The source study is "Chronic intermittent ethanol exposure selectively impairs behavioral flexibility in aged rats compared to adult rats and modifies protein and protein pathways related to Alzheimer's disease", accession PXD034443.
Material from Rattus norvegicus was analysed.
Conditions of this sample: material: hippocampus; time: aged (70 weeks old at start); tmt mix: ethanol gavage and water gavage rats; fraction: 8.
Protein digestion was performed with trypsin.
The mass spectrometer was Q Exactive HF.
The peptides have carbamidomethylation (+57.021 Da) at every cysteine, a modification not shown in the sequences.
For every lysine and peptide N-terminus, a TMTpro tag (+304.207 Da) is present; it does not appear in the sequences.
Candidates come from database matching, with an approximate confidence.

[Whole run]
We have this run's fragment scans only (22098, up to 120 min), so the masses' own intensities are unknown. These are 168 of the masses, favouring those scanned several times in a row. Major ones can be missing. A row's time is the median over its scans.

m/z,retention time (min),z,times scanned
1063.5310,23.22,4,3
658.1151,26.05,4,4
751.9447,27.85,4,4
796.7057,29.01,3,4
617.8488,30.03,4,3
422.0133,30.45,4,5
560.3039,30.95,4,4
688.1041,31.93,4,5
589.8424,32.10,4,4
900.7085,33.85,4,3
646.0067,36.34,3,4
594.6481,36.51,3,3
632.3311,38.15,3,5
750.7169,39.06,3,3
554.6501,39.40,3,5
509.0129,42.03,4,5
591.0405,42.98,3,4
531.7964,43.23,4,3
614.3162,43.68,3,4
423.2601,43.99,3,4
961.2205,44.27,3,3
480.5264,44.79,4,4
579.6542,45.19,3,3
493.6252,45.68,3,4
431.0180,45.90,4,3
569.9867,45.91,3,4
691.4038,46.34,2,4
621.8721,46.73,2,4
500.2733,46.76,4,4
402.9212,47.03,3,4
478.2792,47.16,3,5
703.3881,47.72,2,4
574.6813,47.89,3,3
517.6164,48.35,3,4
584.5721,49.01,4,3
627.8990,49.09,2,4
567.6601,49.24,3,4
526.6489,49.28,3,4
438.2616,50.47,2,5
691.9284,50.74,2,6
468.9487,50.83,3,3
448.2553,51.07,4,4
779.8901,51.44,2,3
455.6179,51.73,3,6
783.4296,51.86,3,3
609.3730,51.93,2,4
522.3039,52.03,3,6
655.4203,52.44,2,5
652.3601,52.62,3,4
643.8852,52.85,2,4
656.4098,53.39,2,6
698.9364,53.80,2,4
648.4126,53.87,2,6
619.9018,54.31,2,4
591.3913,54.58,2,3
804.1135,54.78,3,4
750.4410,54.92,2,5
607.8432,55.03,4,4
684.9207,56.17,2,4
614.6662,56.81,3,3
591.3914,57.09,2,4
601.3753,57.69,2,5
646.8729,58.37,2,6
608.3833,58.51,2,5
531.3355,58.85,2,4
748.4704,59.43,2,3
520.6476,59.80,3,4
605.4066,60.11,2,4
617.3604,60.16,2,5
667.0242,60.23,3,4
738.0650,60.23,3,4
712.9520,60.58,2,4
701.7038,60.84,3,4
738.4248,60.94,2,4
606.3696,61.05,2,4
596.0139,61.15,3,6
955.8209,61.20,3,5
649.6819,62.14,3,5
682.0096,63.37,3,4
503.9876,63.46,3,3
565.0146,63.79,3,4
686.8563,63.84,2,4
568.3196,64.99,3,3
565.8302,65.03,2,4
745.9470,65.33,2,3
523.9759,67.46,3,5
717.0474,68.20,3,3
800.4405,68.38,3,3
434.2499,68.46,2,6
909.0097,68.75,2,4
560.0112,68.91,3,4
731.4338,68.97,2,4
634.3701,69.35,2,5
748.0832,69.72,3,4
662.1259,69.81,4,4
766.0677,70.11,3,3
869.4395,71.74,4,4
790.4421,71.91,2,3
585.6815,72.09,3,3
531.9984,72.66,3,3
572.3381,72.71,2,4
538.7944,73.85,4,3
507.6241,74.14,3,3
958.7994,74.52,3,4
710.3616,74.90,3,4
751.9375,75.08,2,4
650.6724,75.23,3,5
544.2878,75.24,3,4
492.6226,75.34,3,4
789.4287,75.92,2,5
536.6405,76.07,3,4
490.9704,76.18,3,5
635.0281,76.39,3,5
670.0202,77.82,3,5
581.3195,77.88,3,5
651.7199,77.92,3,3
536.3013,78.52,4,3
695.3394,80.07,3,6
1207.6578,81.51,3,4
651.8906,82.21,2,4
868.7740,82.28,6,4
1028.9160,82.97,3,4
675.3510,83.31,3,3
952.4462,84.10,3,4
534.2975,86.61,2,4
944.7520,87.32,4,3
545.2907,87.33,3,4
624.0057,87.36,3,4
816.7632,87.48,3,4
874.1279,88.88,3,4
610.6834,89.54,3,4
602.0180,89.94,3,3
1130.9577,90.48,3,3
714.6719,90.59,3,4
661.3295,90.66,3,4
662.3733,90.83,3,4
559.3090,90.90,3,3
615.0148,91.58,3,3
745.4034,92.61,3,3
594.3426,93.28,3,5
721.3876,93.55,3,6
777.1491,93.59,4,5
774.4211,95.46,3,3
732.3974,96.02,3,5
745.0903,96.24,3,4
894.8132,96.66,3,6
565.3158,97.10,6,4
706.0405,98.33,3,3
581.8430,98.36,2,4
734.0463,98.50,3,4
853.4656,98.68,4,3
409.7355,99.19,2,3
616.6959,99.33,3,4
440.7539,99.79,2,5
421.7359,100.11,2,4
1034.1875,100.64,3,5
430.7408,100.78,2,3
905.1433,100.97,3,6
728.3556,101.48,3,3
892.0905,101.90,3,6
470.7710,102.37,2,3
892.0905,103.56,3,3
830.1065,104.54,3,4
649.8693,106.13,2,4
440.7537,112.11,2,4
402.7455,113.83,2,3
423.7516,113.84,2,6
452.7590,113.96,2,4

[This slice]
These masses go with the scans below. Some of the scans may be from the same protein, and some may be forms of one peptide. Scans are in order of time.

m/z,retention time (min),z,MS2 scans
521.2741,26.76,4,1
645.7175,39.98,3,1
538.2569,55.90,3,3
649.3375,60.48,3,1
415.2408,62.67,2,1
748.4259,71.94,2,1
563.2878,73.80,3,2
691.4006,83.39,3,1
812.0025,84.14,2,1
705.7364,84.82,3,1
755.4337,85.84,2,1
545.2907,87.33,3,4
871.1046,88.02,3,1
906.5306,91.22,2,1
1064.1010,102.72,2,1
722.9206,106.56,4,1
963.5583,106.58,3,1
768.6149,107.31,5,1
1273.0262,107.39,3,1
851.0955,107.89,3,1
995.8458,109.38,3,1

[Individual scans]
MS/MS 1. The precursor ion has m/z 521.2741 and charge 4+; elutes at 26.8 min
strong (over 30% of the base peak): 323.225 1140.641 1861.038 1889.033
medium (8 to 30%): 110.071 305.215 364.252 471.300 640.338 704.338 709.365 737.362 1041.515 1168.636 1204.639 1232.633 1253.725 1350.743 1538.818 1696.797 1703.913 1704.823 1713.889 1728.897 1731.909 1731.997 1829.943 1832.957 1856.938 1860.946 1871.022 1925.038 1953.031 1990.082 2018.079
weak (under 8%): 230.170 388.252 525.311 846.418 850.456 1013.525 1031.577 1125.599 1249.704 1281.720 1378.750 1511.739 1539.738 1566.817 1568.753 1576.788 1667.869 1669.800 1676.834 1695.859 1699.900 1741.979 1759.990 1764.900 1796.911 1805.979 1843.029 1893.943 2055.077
Ion assignments: -
Best hit: no peptide assigned

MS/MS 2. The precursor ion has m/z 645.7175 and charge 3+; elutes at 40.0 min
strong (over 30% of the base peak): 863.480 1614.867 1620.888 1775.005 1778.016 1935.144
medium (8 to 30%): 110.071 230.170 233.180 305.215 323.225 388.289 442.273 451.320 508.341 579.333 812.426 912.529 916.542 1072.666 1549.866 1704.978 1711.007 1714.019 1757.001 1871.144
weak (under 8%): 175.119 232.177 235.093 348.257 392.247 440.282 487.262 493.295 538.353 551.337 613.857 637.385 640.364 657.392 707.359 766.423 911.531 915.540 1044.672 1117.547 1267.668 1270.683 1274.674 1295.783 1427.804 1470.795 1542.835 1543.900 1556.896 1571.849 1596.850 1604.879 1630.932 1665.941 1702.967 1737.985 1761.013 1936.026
Ion assignments:
m/z 451.32: y1 +K
m/z 508.34: y2 +G
m/z 637.39: y3 +E
m/z 766.42: y4 +E
m/z 863.48: y5 +P
m/z 1295.78: y6 +K
m/z 1543.90: y8 +TF
m/z 392.25: b1 +S
m/z 493.30: b2 +T
m/z 640.36: b3 +F
m/z 1072.67: b4 +K
m/z 1427.80: b7 +PEE
m/z 1044.67: a4
m/z 1935.14: precursor
m/z 305.22: tag ion
Best hit: STFKPEEGK
Match confidence: 90%
Alternatives: none in contention
Protein: Discoidin, CUB and LCCL domain-containing protein 2 (Dcbld2, Q91ZV2)

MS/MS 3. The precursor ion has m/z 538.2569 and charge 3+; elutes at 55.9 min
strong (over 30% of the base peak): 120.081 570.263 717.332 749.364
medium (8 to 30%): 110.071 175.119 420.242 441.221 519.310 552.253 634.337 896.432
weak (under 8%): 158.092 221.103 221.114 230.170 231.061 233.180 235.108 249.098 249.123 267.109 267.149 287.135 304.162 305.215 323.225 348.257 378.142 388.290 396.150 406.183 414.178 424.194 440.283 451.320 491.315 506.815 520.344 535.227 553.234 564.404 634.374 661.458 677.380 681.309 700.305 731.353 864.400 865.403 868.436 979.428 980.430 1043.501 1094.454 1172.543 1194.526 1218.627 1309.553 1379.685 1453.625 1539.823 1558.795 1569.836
Ion assignments:
m/z 175.12: y1 +R
m/z 304.16: y2 +E
m/z 441.22: y3 +H
m/z 221.11: y3++
m/z 570.26: y4 +E
m/z 717.33: y5 +F
m/z 864.40: y6 +F
m/z 979.43: y7 +D
m/z 1094.45: y8 +D
m/z 420.24: b1 +D
m/z 519.31: b2 +V
m/z 634.34: b3 +D
m/z 749.36: b4 +D
m/z 896.43: b5 +F
m/z 1043.50: b6 +F
m/z 1172.54: b7 +E
m/z 158.09: y1-NH3
m/z 287.14: y2-NH3
m/z 424.19: y3-NH3
m/z 552.25: y4-H2O
m/z 553.23: y4-NH3
m/z 700.31: y5-NH3
m/z 731.35: b4-H2O
m/z 491.32: a2
m/z 868.44: a5
m/z 231.06: internal-DD
m/z 249.10: internal-EH-H2O
m/z 267.11: internal-EH
m/z 378.14: internal-EHE-H2O
m/z 396.15: internal-EHE
m/z 414.18: internal-FEH
m/z 110.07: imm H
m/z 120.08: imm F
m/z 305.22: tag ion
Best hit: DVDDFFEHER
Match confidence: 99%
Alternatives: none in contention
Protein: Sorting nexin (Snx6, F7FPM8)

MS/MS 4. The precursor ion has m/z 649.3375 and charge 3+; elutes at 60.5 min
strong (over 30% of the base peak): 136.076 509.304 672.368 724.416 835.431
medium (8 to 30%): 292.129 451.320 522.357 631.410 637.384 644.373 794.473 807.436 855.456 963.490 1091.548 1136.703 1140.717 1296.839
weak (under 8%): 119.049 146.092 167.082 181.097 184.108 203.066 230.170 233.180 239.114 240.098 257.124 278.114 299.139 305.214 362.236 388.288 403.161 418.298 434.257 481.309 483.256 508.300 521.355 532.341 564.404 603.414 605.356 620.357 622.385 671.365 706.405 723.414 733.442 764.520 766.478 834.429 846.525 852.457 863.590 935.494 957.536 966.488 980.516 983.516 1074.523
Ion assignments:
m/z 451.32: y1 +K
m/z 522.36: y2 +A
m/z 637.38: y3 +D
m/z 724.42: y4 +S
m/z 855.46: y5 +M
m/z 983.52: y6 +Q
m/z 362.24: b1 +G
m/z 509.30: b2 +F
m/z 672.37: b3 +Y
m/z 835.43: b4 +Y
m/z 963.49: b5 +Q
m/z 1091.55: b6 +Q
m/z 620.36: y3-NH3
m/z 706.41: y4-H2O
m/z 966.49: y6-NH3
m/z 483.26: y6-H2O++
m/z 1074.52: b6-NH3
m/z 481.31: a2
m/z 644.37: a3
m/z 807.44: a4
m/z 935.49: a5
m/z 203.07: internal-SD
m/z 257.12: internal-QQ
m/z 292.13: internal-YQ
m/z 136.08: imm Y
m/z 305.21: tag ion
Best hit: GFYYQQMSDAK
Match confidence: 99%
Alternatives: none in contention
Protein: Solute carrier family 7, member 14 (Slc7a14, D3ZSU3)

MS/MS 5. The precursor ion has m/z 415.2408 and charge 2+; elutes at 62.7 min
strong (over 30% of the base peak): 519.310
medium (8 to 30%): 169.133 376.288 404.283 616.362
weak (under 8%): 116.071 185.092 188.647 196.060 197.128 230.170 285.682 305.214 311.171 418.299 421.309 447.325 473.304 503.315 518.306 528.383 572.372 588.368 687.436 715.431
Ion assignments: -
Best hit: no reliable match

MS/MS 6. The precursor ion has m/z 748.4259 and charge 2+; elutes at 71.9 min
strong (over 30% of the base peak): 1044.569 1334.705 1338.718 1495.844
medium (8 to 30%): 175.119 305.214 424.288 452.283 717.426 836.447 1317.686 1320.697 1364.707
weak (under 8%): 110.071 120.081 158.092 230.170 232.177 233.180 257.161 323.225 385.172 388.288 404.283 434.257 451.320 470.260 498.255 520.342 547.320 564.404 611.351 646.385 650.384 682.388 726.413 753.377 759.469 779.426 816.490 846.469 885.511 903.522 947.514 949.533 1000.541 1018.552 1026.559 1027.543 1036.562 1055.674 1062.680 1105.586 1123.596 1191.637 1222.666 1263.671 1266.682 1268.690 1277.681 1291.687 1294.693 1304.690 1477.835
Ion assignments:
m/z 175.12: y1 +R
m/z 547.32: y5
m/z 717.43: y7 +GL
m/z 846.47: y8 +E
m/z 947.51: y9 +T
m/z 1044.57: y10 +P
m/z 452.28: b1 +F
m/z 650.38: b3 +PT
m/z 779.43: b4 +E
m/z 836.45: b5 +G
m/z 949.53: b6 +L
m/z 1036.56: b7 +S
m/z 1123.60: b8 +S
m/z 1222.67: b9 +V
m/z 158.09: y1-NH3
m/z 257.16: y2-NH3
m/z 1026.56: y10-H2O
m/z 1027.54: y10-NH3
m/z 1018.55: b7-H2O
m/z 1105.59: b8-H2O
m/z 424.29: a1
m/z 1495.84: precursor
m/z 385.17: internal-PTEG
m/z 498.26: internal-PTEGL
m/z 120.08: imm F
m/z 305.21: tag ion
Best hit: FPTEGLSSVVR
Match confidence: 99%
Alternatives: none in contention
Protein: von Willebrand factor A domain-containing protein 8 (Vwa8, A0A0G2K3W1)

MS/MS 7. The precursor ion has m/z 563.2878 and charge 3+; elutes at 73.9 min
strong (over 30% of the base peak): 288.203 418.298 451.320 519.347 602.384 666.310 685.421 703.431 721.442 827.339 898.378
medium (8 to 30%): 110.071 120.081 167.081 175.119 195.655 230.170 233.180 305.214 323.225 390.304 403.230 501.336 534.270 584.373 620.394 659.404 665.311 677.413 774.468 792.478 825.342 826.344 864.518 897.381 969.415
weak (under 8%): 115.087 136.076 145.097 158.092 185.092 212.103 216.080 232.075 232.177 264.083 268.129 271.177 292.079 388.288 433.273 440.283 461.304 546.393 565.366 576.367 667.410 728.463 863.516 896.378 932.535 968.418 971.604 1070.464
Ion assignments:
m/z 175.12: y1 +R
m/z 288.20: y2 +L
m/z 403.23: y3 +D
m/z 534.27: y4 +M
m/z 665.31: y5 +M
m/z 825.34: y6 +C
m/z 896.38: y7 +A
m/z 418.30: b1 +I
m/z 519.35: b2 +T
m/z 620.39: b3 +T
m/z 721.44: b4 +T
m/z 792.48: b5 +A
m/z 863.52: b6 +A
m/z 158.09: y1-NH3
m/z 271.18: y2-NH3
m/z 501.34: b2-H2O
m/z 602.38: b3-H2O
m/z 703.43: b4-H2O
m/z 774.47: b5-H2O
m/z 390.30: a1
m/z 232.08: internal-AC
m/z 264.08: internal-CM-CO
m/z 292.08: internal-CM
m/z 305.21: tag ion
Best hit: ITTTAACMMDLR
Match confidence: 99%
Alternatives: none in contention
Protein: Gamma-aminobutyric acid receptor subunit beta-1 (Gabrb1, P15431) (or a close relative)

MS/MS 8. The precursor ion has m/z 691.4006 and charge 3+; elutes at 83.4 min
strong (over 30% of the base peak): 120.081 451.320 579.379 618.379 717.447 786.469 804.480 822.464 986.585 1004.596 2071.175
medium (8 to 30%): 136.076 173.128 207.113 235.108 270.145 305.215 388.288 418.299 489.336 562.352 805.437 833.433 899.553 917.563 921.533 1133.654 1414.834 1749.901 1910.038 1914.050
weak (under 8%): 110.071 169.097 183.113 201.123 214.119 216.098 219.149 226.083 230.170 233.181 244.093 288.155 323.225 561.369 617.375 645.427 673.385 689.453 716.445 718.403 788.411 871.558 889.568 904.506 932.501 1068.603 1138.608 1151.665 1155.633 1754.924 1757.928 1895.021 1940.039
Ion assignments:
m/z 451.32: y1 +K
m/z 579.38: y2 +Q
m/z 822.46: y4 +NE
m/z 921.53: y5 +V
m/z 1068.60: y6 +F
m/z 1155.63: y7 +S
m/z 418.30: b1 +L
m/z 489.34: b2 +A
m/z 618.38: b3 +E
m/z 717.45: b4 +V
m/z 804.48: b5 +S
m/z 917.56: b6 +I
m/z 1004.60: b7 +S
m/z 1151.67: b8 +F
m/z 561.37: y2-H2O
m/z 562.35: y2-NH3
m/z 805.44: y4-NH3
m/z 904.51: y5-NH3
m/z 1138.61: y7-NH3
m/z 786.47: b5-H2O
m/z 899.55: b6-H2O
m/z 986.59: b7-H2O
m/z 1133.65: b8-H2O
m/z 689.45: a4
m/z 889.57: a6
m/z 173.13: internal-SI-CO
m/z 183.11: internal-SI-H2O
m/z 201.12: internal-SI
m/z 207.11: internal-SF-CO
m/z 214.12: internal-VN
m/z 216.10: internal-NE-CO
m/z 226.08: internal-NE-H2O
m/z 235.11: internal-SF
m/z 244.09: internal-NE
m/z 270.15: internal-SIS-H2O
m/z 288.16: internal-SIS
m/z 120.08: imm F
m/z 305.22: tag ion
Best hit: LAEVSISFVNEQK
Match confidence: 99%
Alternatives: none in contention
Protein: E3 ubiquitin-protein ligase listerin (Ltn1, F1M9Q3)

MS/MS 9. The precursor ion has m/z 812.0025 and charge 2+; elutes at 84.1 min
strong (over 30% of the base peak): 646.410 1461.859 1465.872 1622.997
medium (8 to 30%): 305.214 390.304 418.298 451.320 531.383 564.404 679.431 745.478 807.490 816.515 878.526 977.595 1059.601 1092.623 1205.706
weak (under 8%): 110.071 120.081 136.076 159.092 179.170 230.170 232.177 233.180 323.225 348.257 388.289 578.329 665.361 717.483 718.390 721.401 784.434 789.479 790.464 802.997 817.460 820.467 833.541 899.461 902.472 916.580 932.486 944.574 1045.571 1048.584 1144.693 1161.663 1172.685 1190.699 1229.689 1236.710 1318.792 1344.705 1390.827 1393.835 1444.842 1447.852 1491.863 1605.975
Ion assignments:
m/z 451.32: y1 +K
m/z 564.40: y2 +L
m/z 679.43: y3 +D
m/z 807.49: y4 +Q
m/z 878.53: y5 +A
m/z 977.60: y6 +V
m/z 1092.62: y7 +D
m/z 1205.71: y8 +L
m/z 418.30: b1 +I
m/z 531.38: b2 +L
m/z 646.41: b3 +D
m/z 745.48: b4 +V
m/z 816.52: b5 +A
m/z 944.57: b6 +Q
m/z 1059.60: b7 +D
m/z 1172.69: b8 +L
m/z 789.48: y4-H2O
m/z 790.46: y4-NH3
m/z 390.30: a1
m/z 717.48: a4
m/z 916.58: a6
m/z 1144.69: a8
m/z 803.00: precursor-H2O++
m/z 1623.00: precursor
m/z 305.21: tag ion
Best hit: ILDVAQDLK
Match confidence: 99%
Alternatives: none in contention
Protein: CCR4-NOT transcription complex, subunit 1 (Cnot1, G3V7M0)

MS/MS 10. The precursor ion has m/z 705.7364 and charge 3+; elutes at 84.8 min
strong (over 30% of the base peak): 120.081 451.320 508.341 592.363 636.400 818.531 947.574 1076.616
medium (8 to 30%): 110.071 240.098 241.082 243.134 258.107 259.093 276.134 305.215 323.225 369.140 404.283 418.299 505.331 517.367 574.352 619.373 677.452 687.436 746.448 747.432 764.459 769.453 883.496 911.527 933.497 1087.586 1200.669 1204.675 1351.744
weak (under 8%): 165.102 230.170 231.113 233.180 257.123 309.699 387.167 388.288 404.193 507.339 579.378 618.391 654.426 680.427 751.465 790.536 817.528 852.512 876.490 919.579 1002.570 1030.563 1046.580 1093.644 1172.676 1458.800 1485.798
Ion assignments:
m/z 451.32: y1 +K
m/z 508.34: y2 +G
m/z 636.40: y3 +Q
m/z 764.46: y4 +Q
m/z 911.53: y5 +F
m/z 418.30: b1 +I
m/z 505.33: b2 +S
m/z 592.36: b3 +S
m/z 818.53: b5 +LL
m/z 947.57: b6 +E
m/z 1076.62: b7 +E
m/z 1204.68: b8 +Q
m/z 1351.74: b9 +F
m/z 618.39: y3-H2O
m/z 619.37: y3-NH3
m/z 746.45: y4-H2O
m/z 747.43: y4-NH3
m/z 574.35: b3-H2O
m/z 687.44: b4-H2O
m/z 790.54: a5
m/z 919.58: a6
m/z 240.10: internal-EQ-H2O
m/z 241.08: internal-EE-H2O
m/z 243.13: internal-LE
m/z 257.12: internal-QQ
m/z 258.11: internal-EQ
m/z 259.09: internal-EE
m/z 276.13: internal-QF
m/z 404.19: internal-QFQ
m/z 120.08: imm F
m/z 305.22: tag ion
Best hit: ISSLLEEQFQQGK
Match confidence: 99%
Alternatives: none in contention
Protein: Small ribosomal subunit protein eS8 (Rps8, P62243)

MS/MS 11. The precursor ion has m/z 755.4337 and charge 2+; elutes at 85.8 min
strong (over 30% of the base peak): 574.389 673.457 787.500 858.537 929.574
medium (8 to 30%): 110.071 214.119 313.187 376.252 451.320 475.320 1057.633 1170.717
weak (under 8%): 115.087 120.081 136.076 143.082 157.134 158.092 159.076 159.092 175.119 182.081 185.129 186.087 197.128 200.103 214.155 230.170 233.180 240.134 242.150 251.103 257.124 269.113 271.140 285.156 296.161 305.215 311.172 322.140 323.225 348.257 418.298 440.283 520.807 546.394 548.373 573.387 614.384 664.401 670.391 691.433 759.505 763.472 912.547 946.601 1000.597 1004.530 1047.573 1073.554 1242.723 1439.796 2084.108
Ion assignments:
m/z 182.08: y1 +Y
m/z 269.11: y2 +S
m/z 376.25: b1 +A
m/z 475.32: b2 +V
m/z 574.39: b3 +V
m/z 673.46: b4 +V
m/z 787.50: b5 +N
m/z 858.54: b6 +A
m/z 929.57: b7 +A
m/z 1057.63: b8 +Q
m/z 1170.72: b9 +L
m/z 251.10: y2-H2O
m/z 322.14: y3-H2O
m/z 912.55: b7-NH3
m/z 348.26: a1
m/z 546.39: a3
m/z 759.51: a5
m/z 115.09: internal-AA-CO
m/z 143.08: internal-AA
m/z 157.13: internal-LA-CO
m/z 158.09: internal-NA-CO
m/z 159.08: internal-AS
m/z 185.13: internal-LA
m/z 186.09: internal-NA
m/z 200.10: internal-AQ
m/z 214.12: internal-VN
m/z 214.16: internal-QL-CO
m/z 242.15: internal-QL
m/z 257.12: internal-NAA
m/z 271.14: internal-AAQ
m/z 285.16: internal-VNA
m/z 313.19: internal-VVN
m/z 136.08: imm Y
m/z 305.22: tag ion
Best hit: AVVVNAAQLASY
Match confidence: 99%
Alternatives: none in contention
Protein: Mitochondrial 2-oxoglutarate/malate carrier protein (Slc25a11, A6HG73)

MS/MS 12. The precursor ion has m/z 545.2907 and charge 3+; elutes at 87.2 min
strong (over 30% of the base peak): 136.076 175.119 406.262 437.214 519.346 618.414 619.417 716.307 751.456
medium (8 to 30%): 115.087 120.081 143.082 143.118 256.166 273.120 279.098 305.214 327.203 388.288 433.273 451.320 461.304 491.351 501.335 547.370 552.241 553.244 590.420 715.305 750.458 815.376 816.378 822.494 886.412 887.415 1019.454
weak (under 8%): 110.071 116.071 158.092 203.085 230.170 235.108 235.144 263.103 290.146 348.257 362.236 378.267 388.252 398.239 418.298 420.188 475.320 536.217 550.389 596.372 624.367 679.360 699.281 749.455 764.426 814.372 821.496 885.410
Ion assignments:
m/z 175.12: y1 +R
m/z 290.15: y2 +D
m/z 437.21: y3 +F
m/z 552.24: y4 +D
m/z 715.31: y5 +Y
m/z 814.37: y6 +V
m/z 885.41: y7 +A
m/z 406.26: b1 +T
m/z 519.35: b2 +L
m/z 618.41: b3 +V
m/z 749.46: b4 +M
m/z 158.09: y1-NH3
m/z 273.12: y2-NH3
m/z 420.19: y3-NH3
m/z 501.34: b2-H2O
m/z 378.27: a1
m/z 491.35: a2
m/z 590.42: a3
m/z 203.09: internal-MA
m/z 235.11: internal-DF-CO
m/z 263.10: internal-DF
m/z 279.10: internal-YD
m/z 120.08: imm F
m/z 136.08: imm Y
m/z 305.21: tag ion
Best hit: TLVMAVYDFDR
Match confidence: 99%
Alternatives: none in contention
Protein: Synaptotagmin-1 (Syt1, P21707)

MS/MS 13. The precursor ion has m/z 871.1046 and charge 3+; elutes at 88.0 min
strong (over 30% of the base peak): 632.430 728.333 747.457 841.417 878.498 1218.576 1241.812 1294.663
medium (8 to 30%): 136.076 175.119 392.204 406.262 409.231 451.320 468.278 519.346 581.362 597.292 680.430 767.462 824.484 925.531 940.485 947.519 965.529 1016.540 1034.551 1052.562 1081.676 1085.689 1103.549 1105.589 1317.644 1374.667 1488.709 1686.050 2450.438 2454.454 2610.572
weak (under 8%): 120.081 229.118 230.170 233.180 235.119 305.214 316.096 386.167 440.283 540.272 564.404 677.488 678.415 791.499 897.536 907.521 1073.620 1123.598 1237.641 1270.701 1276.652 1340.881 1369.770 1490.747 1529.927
Ion assignments:
m/z 175.12: y1 +R
m/z 409.23: y3 +PH
m/z 540.27: y4 +M
m/z 597.29: y5 +G
m/z 728.33: y6 +M
m/z 841.42: y7 +I
m/z 940.49: y8 +V
m/z 1103.55: y9 +Y
m/z 1218.58: y10 +D
m/z 1317.64: y11 +V
m/z 1374.67: y12 +G
m/z 1488.71: y13 +N
m/z 406.26: b1 +T
m/z 519.35: b2 +I
m/z 632.43: b3 +I
m/z 747.46: b4 +D
m/z 878.50: b5 +M
m/z 965.53: b6 +S
m/z 1052.56: b7 +S
m/z 1123.60: b8 +A
m/z 1237.64: b9 +N
m/z 1294.66: b10 +G
m/z 392.20: y3-NH3
m/z 947.52: b6-H2O
m/z 1034.55: b7-H2O
m/z 1105.59: b8-H2O
m/z 1276.65: b10-H2O
m/z 1490.75: b12-H2O
m/z 229.12: internal-ID
m/z 235.12: internal-PH
m/z 386.17: internal-NGVD
m/z 136.08: imm Y
m/z 305.21: tag ion
Best hit: TIIDMSSANGVDYVIMGMPHR
Match confidence: 99%
Alternatives: none in contention
Protein: 2-oxoglutarate dehydrogenase complex component E1 (Ogdh, Q5XI78)

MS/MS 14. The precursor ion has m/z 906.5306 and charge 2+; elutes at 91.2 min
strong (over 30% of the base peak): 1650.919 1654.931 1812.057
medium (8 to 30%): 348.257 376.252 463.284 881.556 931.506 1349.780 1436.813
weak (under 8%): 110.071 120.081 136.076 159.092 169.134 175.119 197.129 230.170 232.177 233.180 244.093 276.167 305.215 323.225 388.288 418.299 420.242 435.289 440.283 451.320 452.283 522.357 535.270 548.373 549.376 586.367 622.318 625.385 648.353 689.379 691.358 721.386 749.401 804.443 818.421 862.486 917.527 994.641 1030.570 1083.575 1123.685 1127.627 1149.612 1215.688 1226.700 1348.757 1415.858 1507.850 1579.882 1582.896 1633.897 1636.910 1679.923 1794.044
Ion assignments:
m/z 175.12: y1 +R
m/z 586.37: y5
m/z 881.56: y8 +PVV
m/z 994.64: y9 +L
m/z 1123.69: y10 +E
m/z 1349.78: y12 +PE
m/z 1436.81: y13 +S
m/z 376.25: b1 +A
m/z 463.28: b2 +S
m/z 689.38: b4 +PE
m/z 818.42: b5 +E
m/z 931.51: b6 +L
m/z 1127.63: b8 +PV
m/z 1226.70: b9 +V
m/z 348.26: a1
m/z 435.29: a2
m/z 1812.06: precursor
m/z 305.22: tag ion
Best hit: ASPEELPVVGQLLR
Match confidence: 99%
Alternatives: none in contention
Protein: Testis expressed gene 10 (Predicted) (Tex10, A6KJF4)

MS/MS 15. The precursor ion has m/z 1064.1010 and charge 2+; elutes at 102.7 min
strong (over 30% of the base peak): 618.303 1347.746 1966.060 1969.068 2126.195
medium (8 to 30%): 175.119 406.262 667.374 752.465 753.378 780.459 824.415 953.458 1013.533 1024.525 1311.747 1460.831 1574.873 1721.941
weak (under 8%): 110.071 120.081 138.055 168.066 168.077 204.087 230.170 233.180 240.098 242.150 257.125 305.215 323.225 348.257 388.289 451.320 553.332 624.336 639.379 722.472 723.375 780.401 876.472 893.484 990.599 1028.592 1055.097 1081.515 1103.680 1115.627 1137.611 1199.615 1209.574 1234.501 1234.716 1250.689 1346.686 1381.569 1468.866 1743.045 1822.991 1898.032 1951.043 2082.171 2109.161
Ion assignments:
m/z 175.12: y1 +R
m/z 723.38: y7
m/z 780.40: y8 +G
m/z 893.48: y9 +L
m/z 1024.53: y10 +M
m/z 1137.61: y11 +L
m/z 1250.69: y12 +L
m/z 1347.75: y13 +P
m/z 1460.83: y14 +L
m/z 1574.87: y15 +N
m/z 1721.94: y16 +F
m/z 406.26: b1 +T
m/z 553.33: b2 +F
m/z 667.37: b3 +N
m/z 780.46: b4 +L
m/z 990.60: b6 +PL
m/z 1103.68: b7 +L
m/z 1234.72: b8 +M
m/z 639.38: a3
m/z 752.47: a4
m/z 1055.10: precursor-H2O++
m/z 120.08: imm F
m/z 305.22: tag ion
Best hit: TFNLPLLMLGGGGYTIR
Match confidence: 99%
Alternatives: none in contention
Protein: histone deacetylase (Hdac2, B1WBY8)

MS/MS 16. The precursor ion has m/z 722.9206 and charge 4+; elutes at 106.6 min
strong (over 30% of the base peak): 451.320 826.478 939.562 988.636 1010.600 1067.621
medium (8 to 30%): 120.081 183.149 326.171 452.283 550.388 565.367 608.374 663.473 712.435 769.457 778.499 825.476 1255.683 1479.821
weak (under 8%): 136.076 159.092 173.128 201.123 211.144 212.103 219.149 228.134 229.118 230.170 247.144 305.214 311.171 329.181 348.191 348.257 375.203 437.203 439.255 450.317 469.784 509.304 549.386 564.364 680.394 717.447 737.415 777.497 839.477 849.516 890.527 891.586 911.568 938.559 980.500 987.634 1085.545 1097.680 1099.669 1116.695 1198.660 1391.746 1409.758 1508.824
Ion assignments:
m/z 451.32: y1 +K
m/z 550.39: y2 +V
m/z 663.47: y3 +L
m/z 778.50: y4 +D
m/z 891.59: y5 +L
m/z 988.64: y6 +P
m/z 1116.70: y7 +Q
m/z 452.28: b1 +F
m/z 565.37: b2 +L
m/z 712.44: b3 +F
m/z 769.46: b4 +G
m/z 826.48: b5 +G
m/z 939.56: b6 +L
m/z 1010.60: b7 +A
m/z 1067.62: b8 +G
m/z 1198.66: b9 +M
m/z 1255.68: b10 +G
m/z 1099.67: y7-NH3
m/z 1409.76: b12-H2O
m/z 1508.82: b13-H2O
m/z 911.57: a6
m/z 173.13: internal-TV-CO
m/z 183.15: internal-PL-CO
m/z 201.12: internal-TV
m/z 211.14: internal-PL
m/z 219.15: internal-VF-CO
m/z 228.13: internal-VQ
m/z 229.12: internal-LD
m/z 247.14: internal-VF
m/z 326.17: internal-PLD
m/z 329.18: internal-GATV
m/z 348.19: internal-TVF
m/z 375.20: internal-FVQ
m/z 439.26: internal-PLDL
m/z 120.08: imm F
m/z 305.21: tag ion
Best hit: FLFGGLAGMGATVFVQPLDLVK
Match confidence: 99%
Alternatives: none in contention
Protein: Mitochondrial 2-oxoglutarate/malate carrier protein (Slc25a11, A6HG73)

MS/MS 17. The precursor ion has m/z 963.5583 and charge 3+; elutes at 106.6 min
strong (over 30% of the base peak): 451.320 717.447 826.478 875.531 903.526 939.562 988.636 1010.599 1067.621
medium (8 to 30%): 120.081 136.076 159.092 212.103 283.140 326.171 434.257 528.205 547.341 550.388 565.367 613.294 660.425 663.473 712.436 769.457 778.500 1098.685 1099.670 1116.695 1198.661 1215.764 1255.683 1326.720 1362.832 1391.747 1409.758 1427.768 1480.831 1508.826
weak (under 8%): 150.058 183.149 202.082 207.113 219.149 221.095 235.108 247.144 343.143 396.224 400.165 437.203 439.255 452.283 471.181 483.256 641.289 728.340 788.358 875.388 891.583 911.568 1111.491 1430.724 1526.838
Same neutral mass as scan 16, at another charge and at about the same time. Recurring here: scan 16's b10, y1, y2, y3, y4, y5, y6 and y7.
Ion assignments:
m/z 451.32: y1 +K
m/z 550.39: y2 +V
m/z 663.47: y3 +L
m/z 778.50: y4 +D
m/z 891.58: y5 +L
m/z 988.64: y6 +P
m/z 1116.70: y7 +Q
m/z 1215.76: y8 +V
m/z 1362.83: y9 +F
m/z 452.28: b1 +F
m/z 565.37: b2 +L
m/z 712.44: b3 +F
m/z 769.46: b4 +G
m/z 826.48: b5 +G
m/z 939.56: b6 +L
m/z 1010.60: b7 +A
m/z 1067.62: b8 +G
m/z 1198.66: b9 +M
m/z 1255.68: b10 +G
m/z 1326.72: b11 +A
m/z 1427.77: b12 +T
m/z 1526.84: b13 +V
m/z 1098.69: y7-H2O
m/z 1099.67: y7-NH3
m/z 1409.76: b12-H2O
m/z 1508.83: b13-H2O
m/z 911.57: a6
m/z 219.15: internal-VF-CO
m/z 247.14: internal-VF
m/z 326.17: internal-PLD
m/z 439.26: internal-PLDL
m/z 120.08: imm F
Best hit: FLFGGLAGMGATVFVQPLDLVK
Match confidence: 99%
Alternatives: none in contention
Protein: Mitochondrial 2-oxoglutarate/malate carrier protein (Slc25a11, A6HG73)

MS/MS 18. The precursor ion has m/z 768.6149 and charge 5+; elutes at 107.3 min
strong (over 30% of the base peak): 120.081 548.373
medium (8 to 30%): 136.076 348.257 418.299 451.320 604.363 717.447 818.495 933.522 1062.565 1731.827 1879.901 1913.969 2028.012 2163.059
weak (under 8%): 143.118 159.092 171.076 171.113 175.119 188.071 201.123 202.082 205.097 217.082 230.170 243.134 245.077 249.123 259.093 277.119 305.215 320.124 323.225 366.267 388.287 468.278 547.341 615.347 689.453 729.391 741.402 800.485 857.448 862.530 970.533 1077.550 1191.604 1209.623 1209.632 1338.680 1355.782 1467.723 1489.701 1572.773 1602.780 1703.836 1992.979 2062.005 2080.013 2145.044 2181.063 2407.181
Ion assignments:
m/z 451.32: y1 +K
m/z 548.37: y2 +P
m/z 862.53: y5 +SNL
m/z 418.30: b1 +I
m/z 547.34: b2 +E
m/z 604.36: b3 +G
m/z 717.45: b4 +L
m/z 818.50: b5 +T
m/z 933.52: b6 +D
m/z 1062.57: b7 +E
m/z 1209.63: b8 +F
m/z 1338.68: b9 +E
m/z 1489.70: b10 +E[Cation:Na]
m/z 1602.78: b11 +L
m/z 1731.83: b12 +E
m/z 2407.18: b18
m/z 800.49: b5-H2O
m/z 689.45: a4
m/z 1703.84: a12
m/z 143.12: internal-GL-CO
m/z 171.11: internal-GL
m/z 201.12: internal-LS
m/z 202.08: internal-SN
m/z 217.08: internal-TD
m/z 243.13: internal-LE
m/z 245.08: internal-DE
m/z 249.12: internal-EF-CO
m/z 277.12: internal-EF
m/z 120.08: imm F
m/z 305.22: tag ion
Best hit: IEGLTDEFEELEFLSTINVGLTSISNLPK with a sodium ion in place of a proton (+21.982 Da); the site is not settled
Match confidence: 90%
Alternatives: none in contention
Protein: Acidic leucine-rich nuclear phosphoprotein 32 family member A (Anp32a, P49911)

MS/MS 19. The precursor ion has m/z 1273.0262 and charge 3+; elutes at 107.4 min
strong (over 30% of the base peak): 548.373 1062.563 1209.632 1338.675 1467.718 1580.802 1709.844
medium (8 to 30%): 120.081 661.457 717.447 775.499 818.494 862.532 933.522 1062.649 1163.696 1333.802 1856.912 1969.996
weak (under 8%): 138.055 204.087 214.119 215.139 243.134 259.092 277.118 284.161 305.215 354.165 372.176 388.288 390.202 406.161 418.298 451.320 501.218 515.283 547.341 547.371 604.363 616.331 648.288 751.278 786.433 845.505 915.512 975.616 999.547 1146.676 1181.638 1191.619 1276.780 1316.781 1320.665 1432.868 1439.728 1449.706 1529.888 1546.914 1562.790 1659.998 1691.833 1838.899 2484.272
Compared with scan 18, this peptide measures about 21.98 Da lighter. Recurring here: that scan's b5, b6, b7, b8, b9, y1, y2 and y5. Moved by the same mass: scan 18's b10 to 1467.72, b11 to 1580.80, b12 to 1709.84.
Ion assignments:
m/z 451.32: y1 +K
m/z 548.37: y2 +P
m/z 661.46: y3 +L
m/z 775.50: y4 +N
m/z 862.53: y5 +S
m/z 975.62: y6 +I
m/z 1062.65: y7 +S
m/z 1163.70: y8 +T
m/z 1276.78: y9 +L
m/z 1333.80: y10 +G
m/z 1432.87: y11 +V
m/z 1546.91: y12 +N
m/z 1660.00: y13 +I
m/z 418.30: b1 +I
m/z 547.34: b2 +E
m/z 604.36: b3 +G
m/z 717.45: b4 +L
m/z 818.49: b5 +T
m/z 933.52: b6 +D
m/z 1062.56: b7 +E
m/z 1209.63: b8 +F
m/z 1338.68: b9 +E
m/z 1467.72: b10 +E
m/z 1580.80: b11 +L
m/z 1709.84: b12 +E
m/z 1856.91: b13 +F
m/z 1970.00: b14 +L
m/z 2484.27: b19
m/z 845.51: y5-NH3
m/z 1146.68: y8-NH3
m/z 1316.78: y10-NH3
m/z 1529.89: y12-NH3
m/z 915.51: b6-H2O
m/z 1191.62: b8-H2O
m/z 1320.67: b9-H2O
m/z 1449.71: b10-H2O
m/z 1562.79: b11-H2O
m/z 1691.83: b12-H2O
m/z 1838.90: b13-H2O
m/z 1181.64: a8
m/z 1439.73: a10
m/z 214.12: internal-NV
m/z 215.14: internal-LT
m/z 243.13: internal-EL
m/z 259.09: internal-EE
m/z 277.12: internal-EF
m/z 354.17: internal-EEL-H2O
m/z 372.18: internal-EEL
m/z 390.20: internal-LEF
m/z 406.16: internal-EFE
m/z 501.22: internal-EELE
m/z 120.08: imm F
m/z 305.22: tag ion
Best hit: IEGLTDEFEELEFLSTINVGLTSISNLPK
Match confidence: 99%
Alternatives: none in contention
Protein: Acidic leucine-rich nuclear phosphoprotein 32 family member A (Anp32a, P49911)

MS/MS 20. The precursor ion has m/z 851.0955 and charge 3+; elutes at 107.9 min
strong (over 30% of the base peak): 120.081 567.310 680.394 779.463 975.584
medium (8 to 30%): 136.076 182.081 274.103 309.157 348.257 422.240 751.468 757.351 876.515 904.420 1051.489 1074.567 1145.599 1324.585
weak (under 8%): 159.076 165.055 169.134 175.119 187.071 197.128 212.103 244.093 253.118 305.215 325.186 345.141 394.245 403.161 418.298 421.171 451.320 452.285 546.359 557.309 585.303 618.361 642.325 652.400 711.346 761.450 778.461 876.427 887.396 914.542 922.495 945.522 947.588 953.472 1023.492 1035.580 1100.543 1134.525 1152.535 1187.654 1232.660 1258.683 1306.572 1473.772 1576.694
Ion assignments:
m/z 182.08: y1 +Y
m/z 253.12: y2 +A
m/z 1576.69: y14
m/z 452.29: b1 +F
m/z 567.31: b2 +D
m/z 680.39: b3 +L
m/z 779.46: b4 +V
m/z 876.52: b5 +P
m/z 975.58: b6 +V
m/z 761.45: b4-H2O
m/z 652.40: a3
m/z 751.47: a4
m/z 947.59: a6
m/z 159.08: internal-TG
m/z 169.13: internal-VP-CO
m/z 187.07: internal-DA
m/z 197.13: internal-VP
m/z 212.10: internal-PN
m/z 244.09: internal-GDA
m/z 274.10: internal-TGD
m/z 309.16: internal-PPN
m/z 325.19: internal-PNL
m/z 345.14: internal-TGDA
m/z 421.17: internal-FTGD
m/z 422.24: internal-PPNL
m/z 585.30: internal-PPNLY
m/z 618.36: internal-PVPPNL
m/z 642.33: internal-PPNLYG
m/z 120.08: imm F
m/z 136.08: imm Y
m/z 305.22: tag ion
Best hit: FDLVPVPPNLYGDFFTGDAY
Match confidence: 90%
Alternatives: none in contention
Protein: Gelsolin (Gsn, Q68FP1)

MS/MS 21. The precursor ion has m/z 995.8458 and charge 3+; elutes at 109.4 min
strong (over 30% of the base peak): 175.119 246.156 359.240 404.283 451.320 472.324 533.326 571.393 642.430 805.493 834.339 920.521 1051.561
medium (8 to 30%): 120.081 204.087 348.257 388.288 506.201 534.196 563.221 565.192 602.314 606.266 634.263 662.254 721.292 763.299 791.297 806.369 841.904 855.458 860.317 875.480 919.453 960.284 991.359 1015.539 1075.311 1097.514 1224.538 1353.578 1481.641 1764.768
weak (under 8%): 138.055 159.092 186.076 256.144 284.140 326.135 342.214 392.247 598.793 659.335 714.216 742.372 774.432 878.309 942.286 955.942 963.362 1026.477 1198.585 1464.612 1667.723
Ion assignments: -
Best hit: no reliable match

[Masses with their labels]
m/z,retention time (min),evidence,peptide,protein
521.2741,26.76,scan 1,unknown,-
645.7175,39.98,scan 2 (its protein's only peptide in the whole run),STFKPEEGK,Dcbld2 (rests on one peptide)
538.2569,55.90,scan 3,DVDDFFEHER,Snx6
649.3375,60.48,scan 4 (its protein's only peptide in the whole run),GFYYQQMSDAK,Slc7a14 (rests on one peptide)
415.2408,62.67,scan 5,unknown,-
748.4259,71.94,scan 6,FPTEGLSSVVR,Vwa8
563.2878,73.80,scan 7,ITTTAACMMDLR,Gabrb1 (or a close relative)
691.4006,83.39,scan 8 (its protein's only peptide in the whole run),LAEVSISFVNEQK,Ltn1 (rests on one peptide)
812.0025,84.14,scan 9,ILDVAQDLK,Cnot1
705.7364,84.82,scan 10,ISSLLEEQFQQGK,Rps8
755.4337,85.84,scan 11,AVVVNAAQLASY,Slc25a11
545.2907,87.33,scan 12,TLVMAVYDFDR,Syt1
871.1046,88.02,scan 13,TIIDMSSANGVDYVIMGMPHR,Ogdh
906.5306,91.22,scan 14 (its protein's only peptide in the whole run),ASPEELPVVGQLLR,Tex10 (rests on one peptide)
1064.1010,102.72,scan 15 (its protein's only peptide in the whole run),TFNLPLLMLGGGGYTIR,Hdac2 (rests on one peptide)
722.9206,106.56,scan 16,FLFGGLAGMGATVFVQPLDLVK,Slc25a11
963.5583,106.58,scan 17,FLFGGLAGMGATVFVQPLDLVK,Slc25a11
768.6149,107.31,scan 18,"IEGLTDEFEELEFLSTINVGLTSISNLPK, carrying a sodium ion in place of a proton (+21.982 Da) at an undetermined site",Anp32a
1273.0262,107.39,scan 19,IEGLTDEFEELEFLSTINVGLTSISNLPK,Anp32a
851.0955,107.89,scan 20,FDLVPVPPNLYGDFFTGDAY,Gsn
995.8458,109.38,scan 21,unknown,-

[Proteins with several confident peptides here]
- Scans 11, 16 and 17: 2 peptides of Mitochondrial 2-oxoglutarate/malate carrier protein (Slc25a11, A6HG73). These scans cover residues 25-46 and 191-202 of its 314 residues.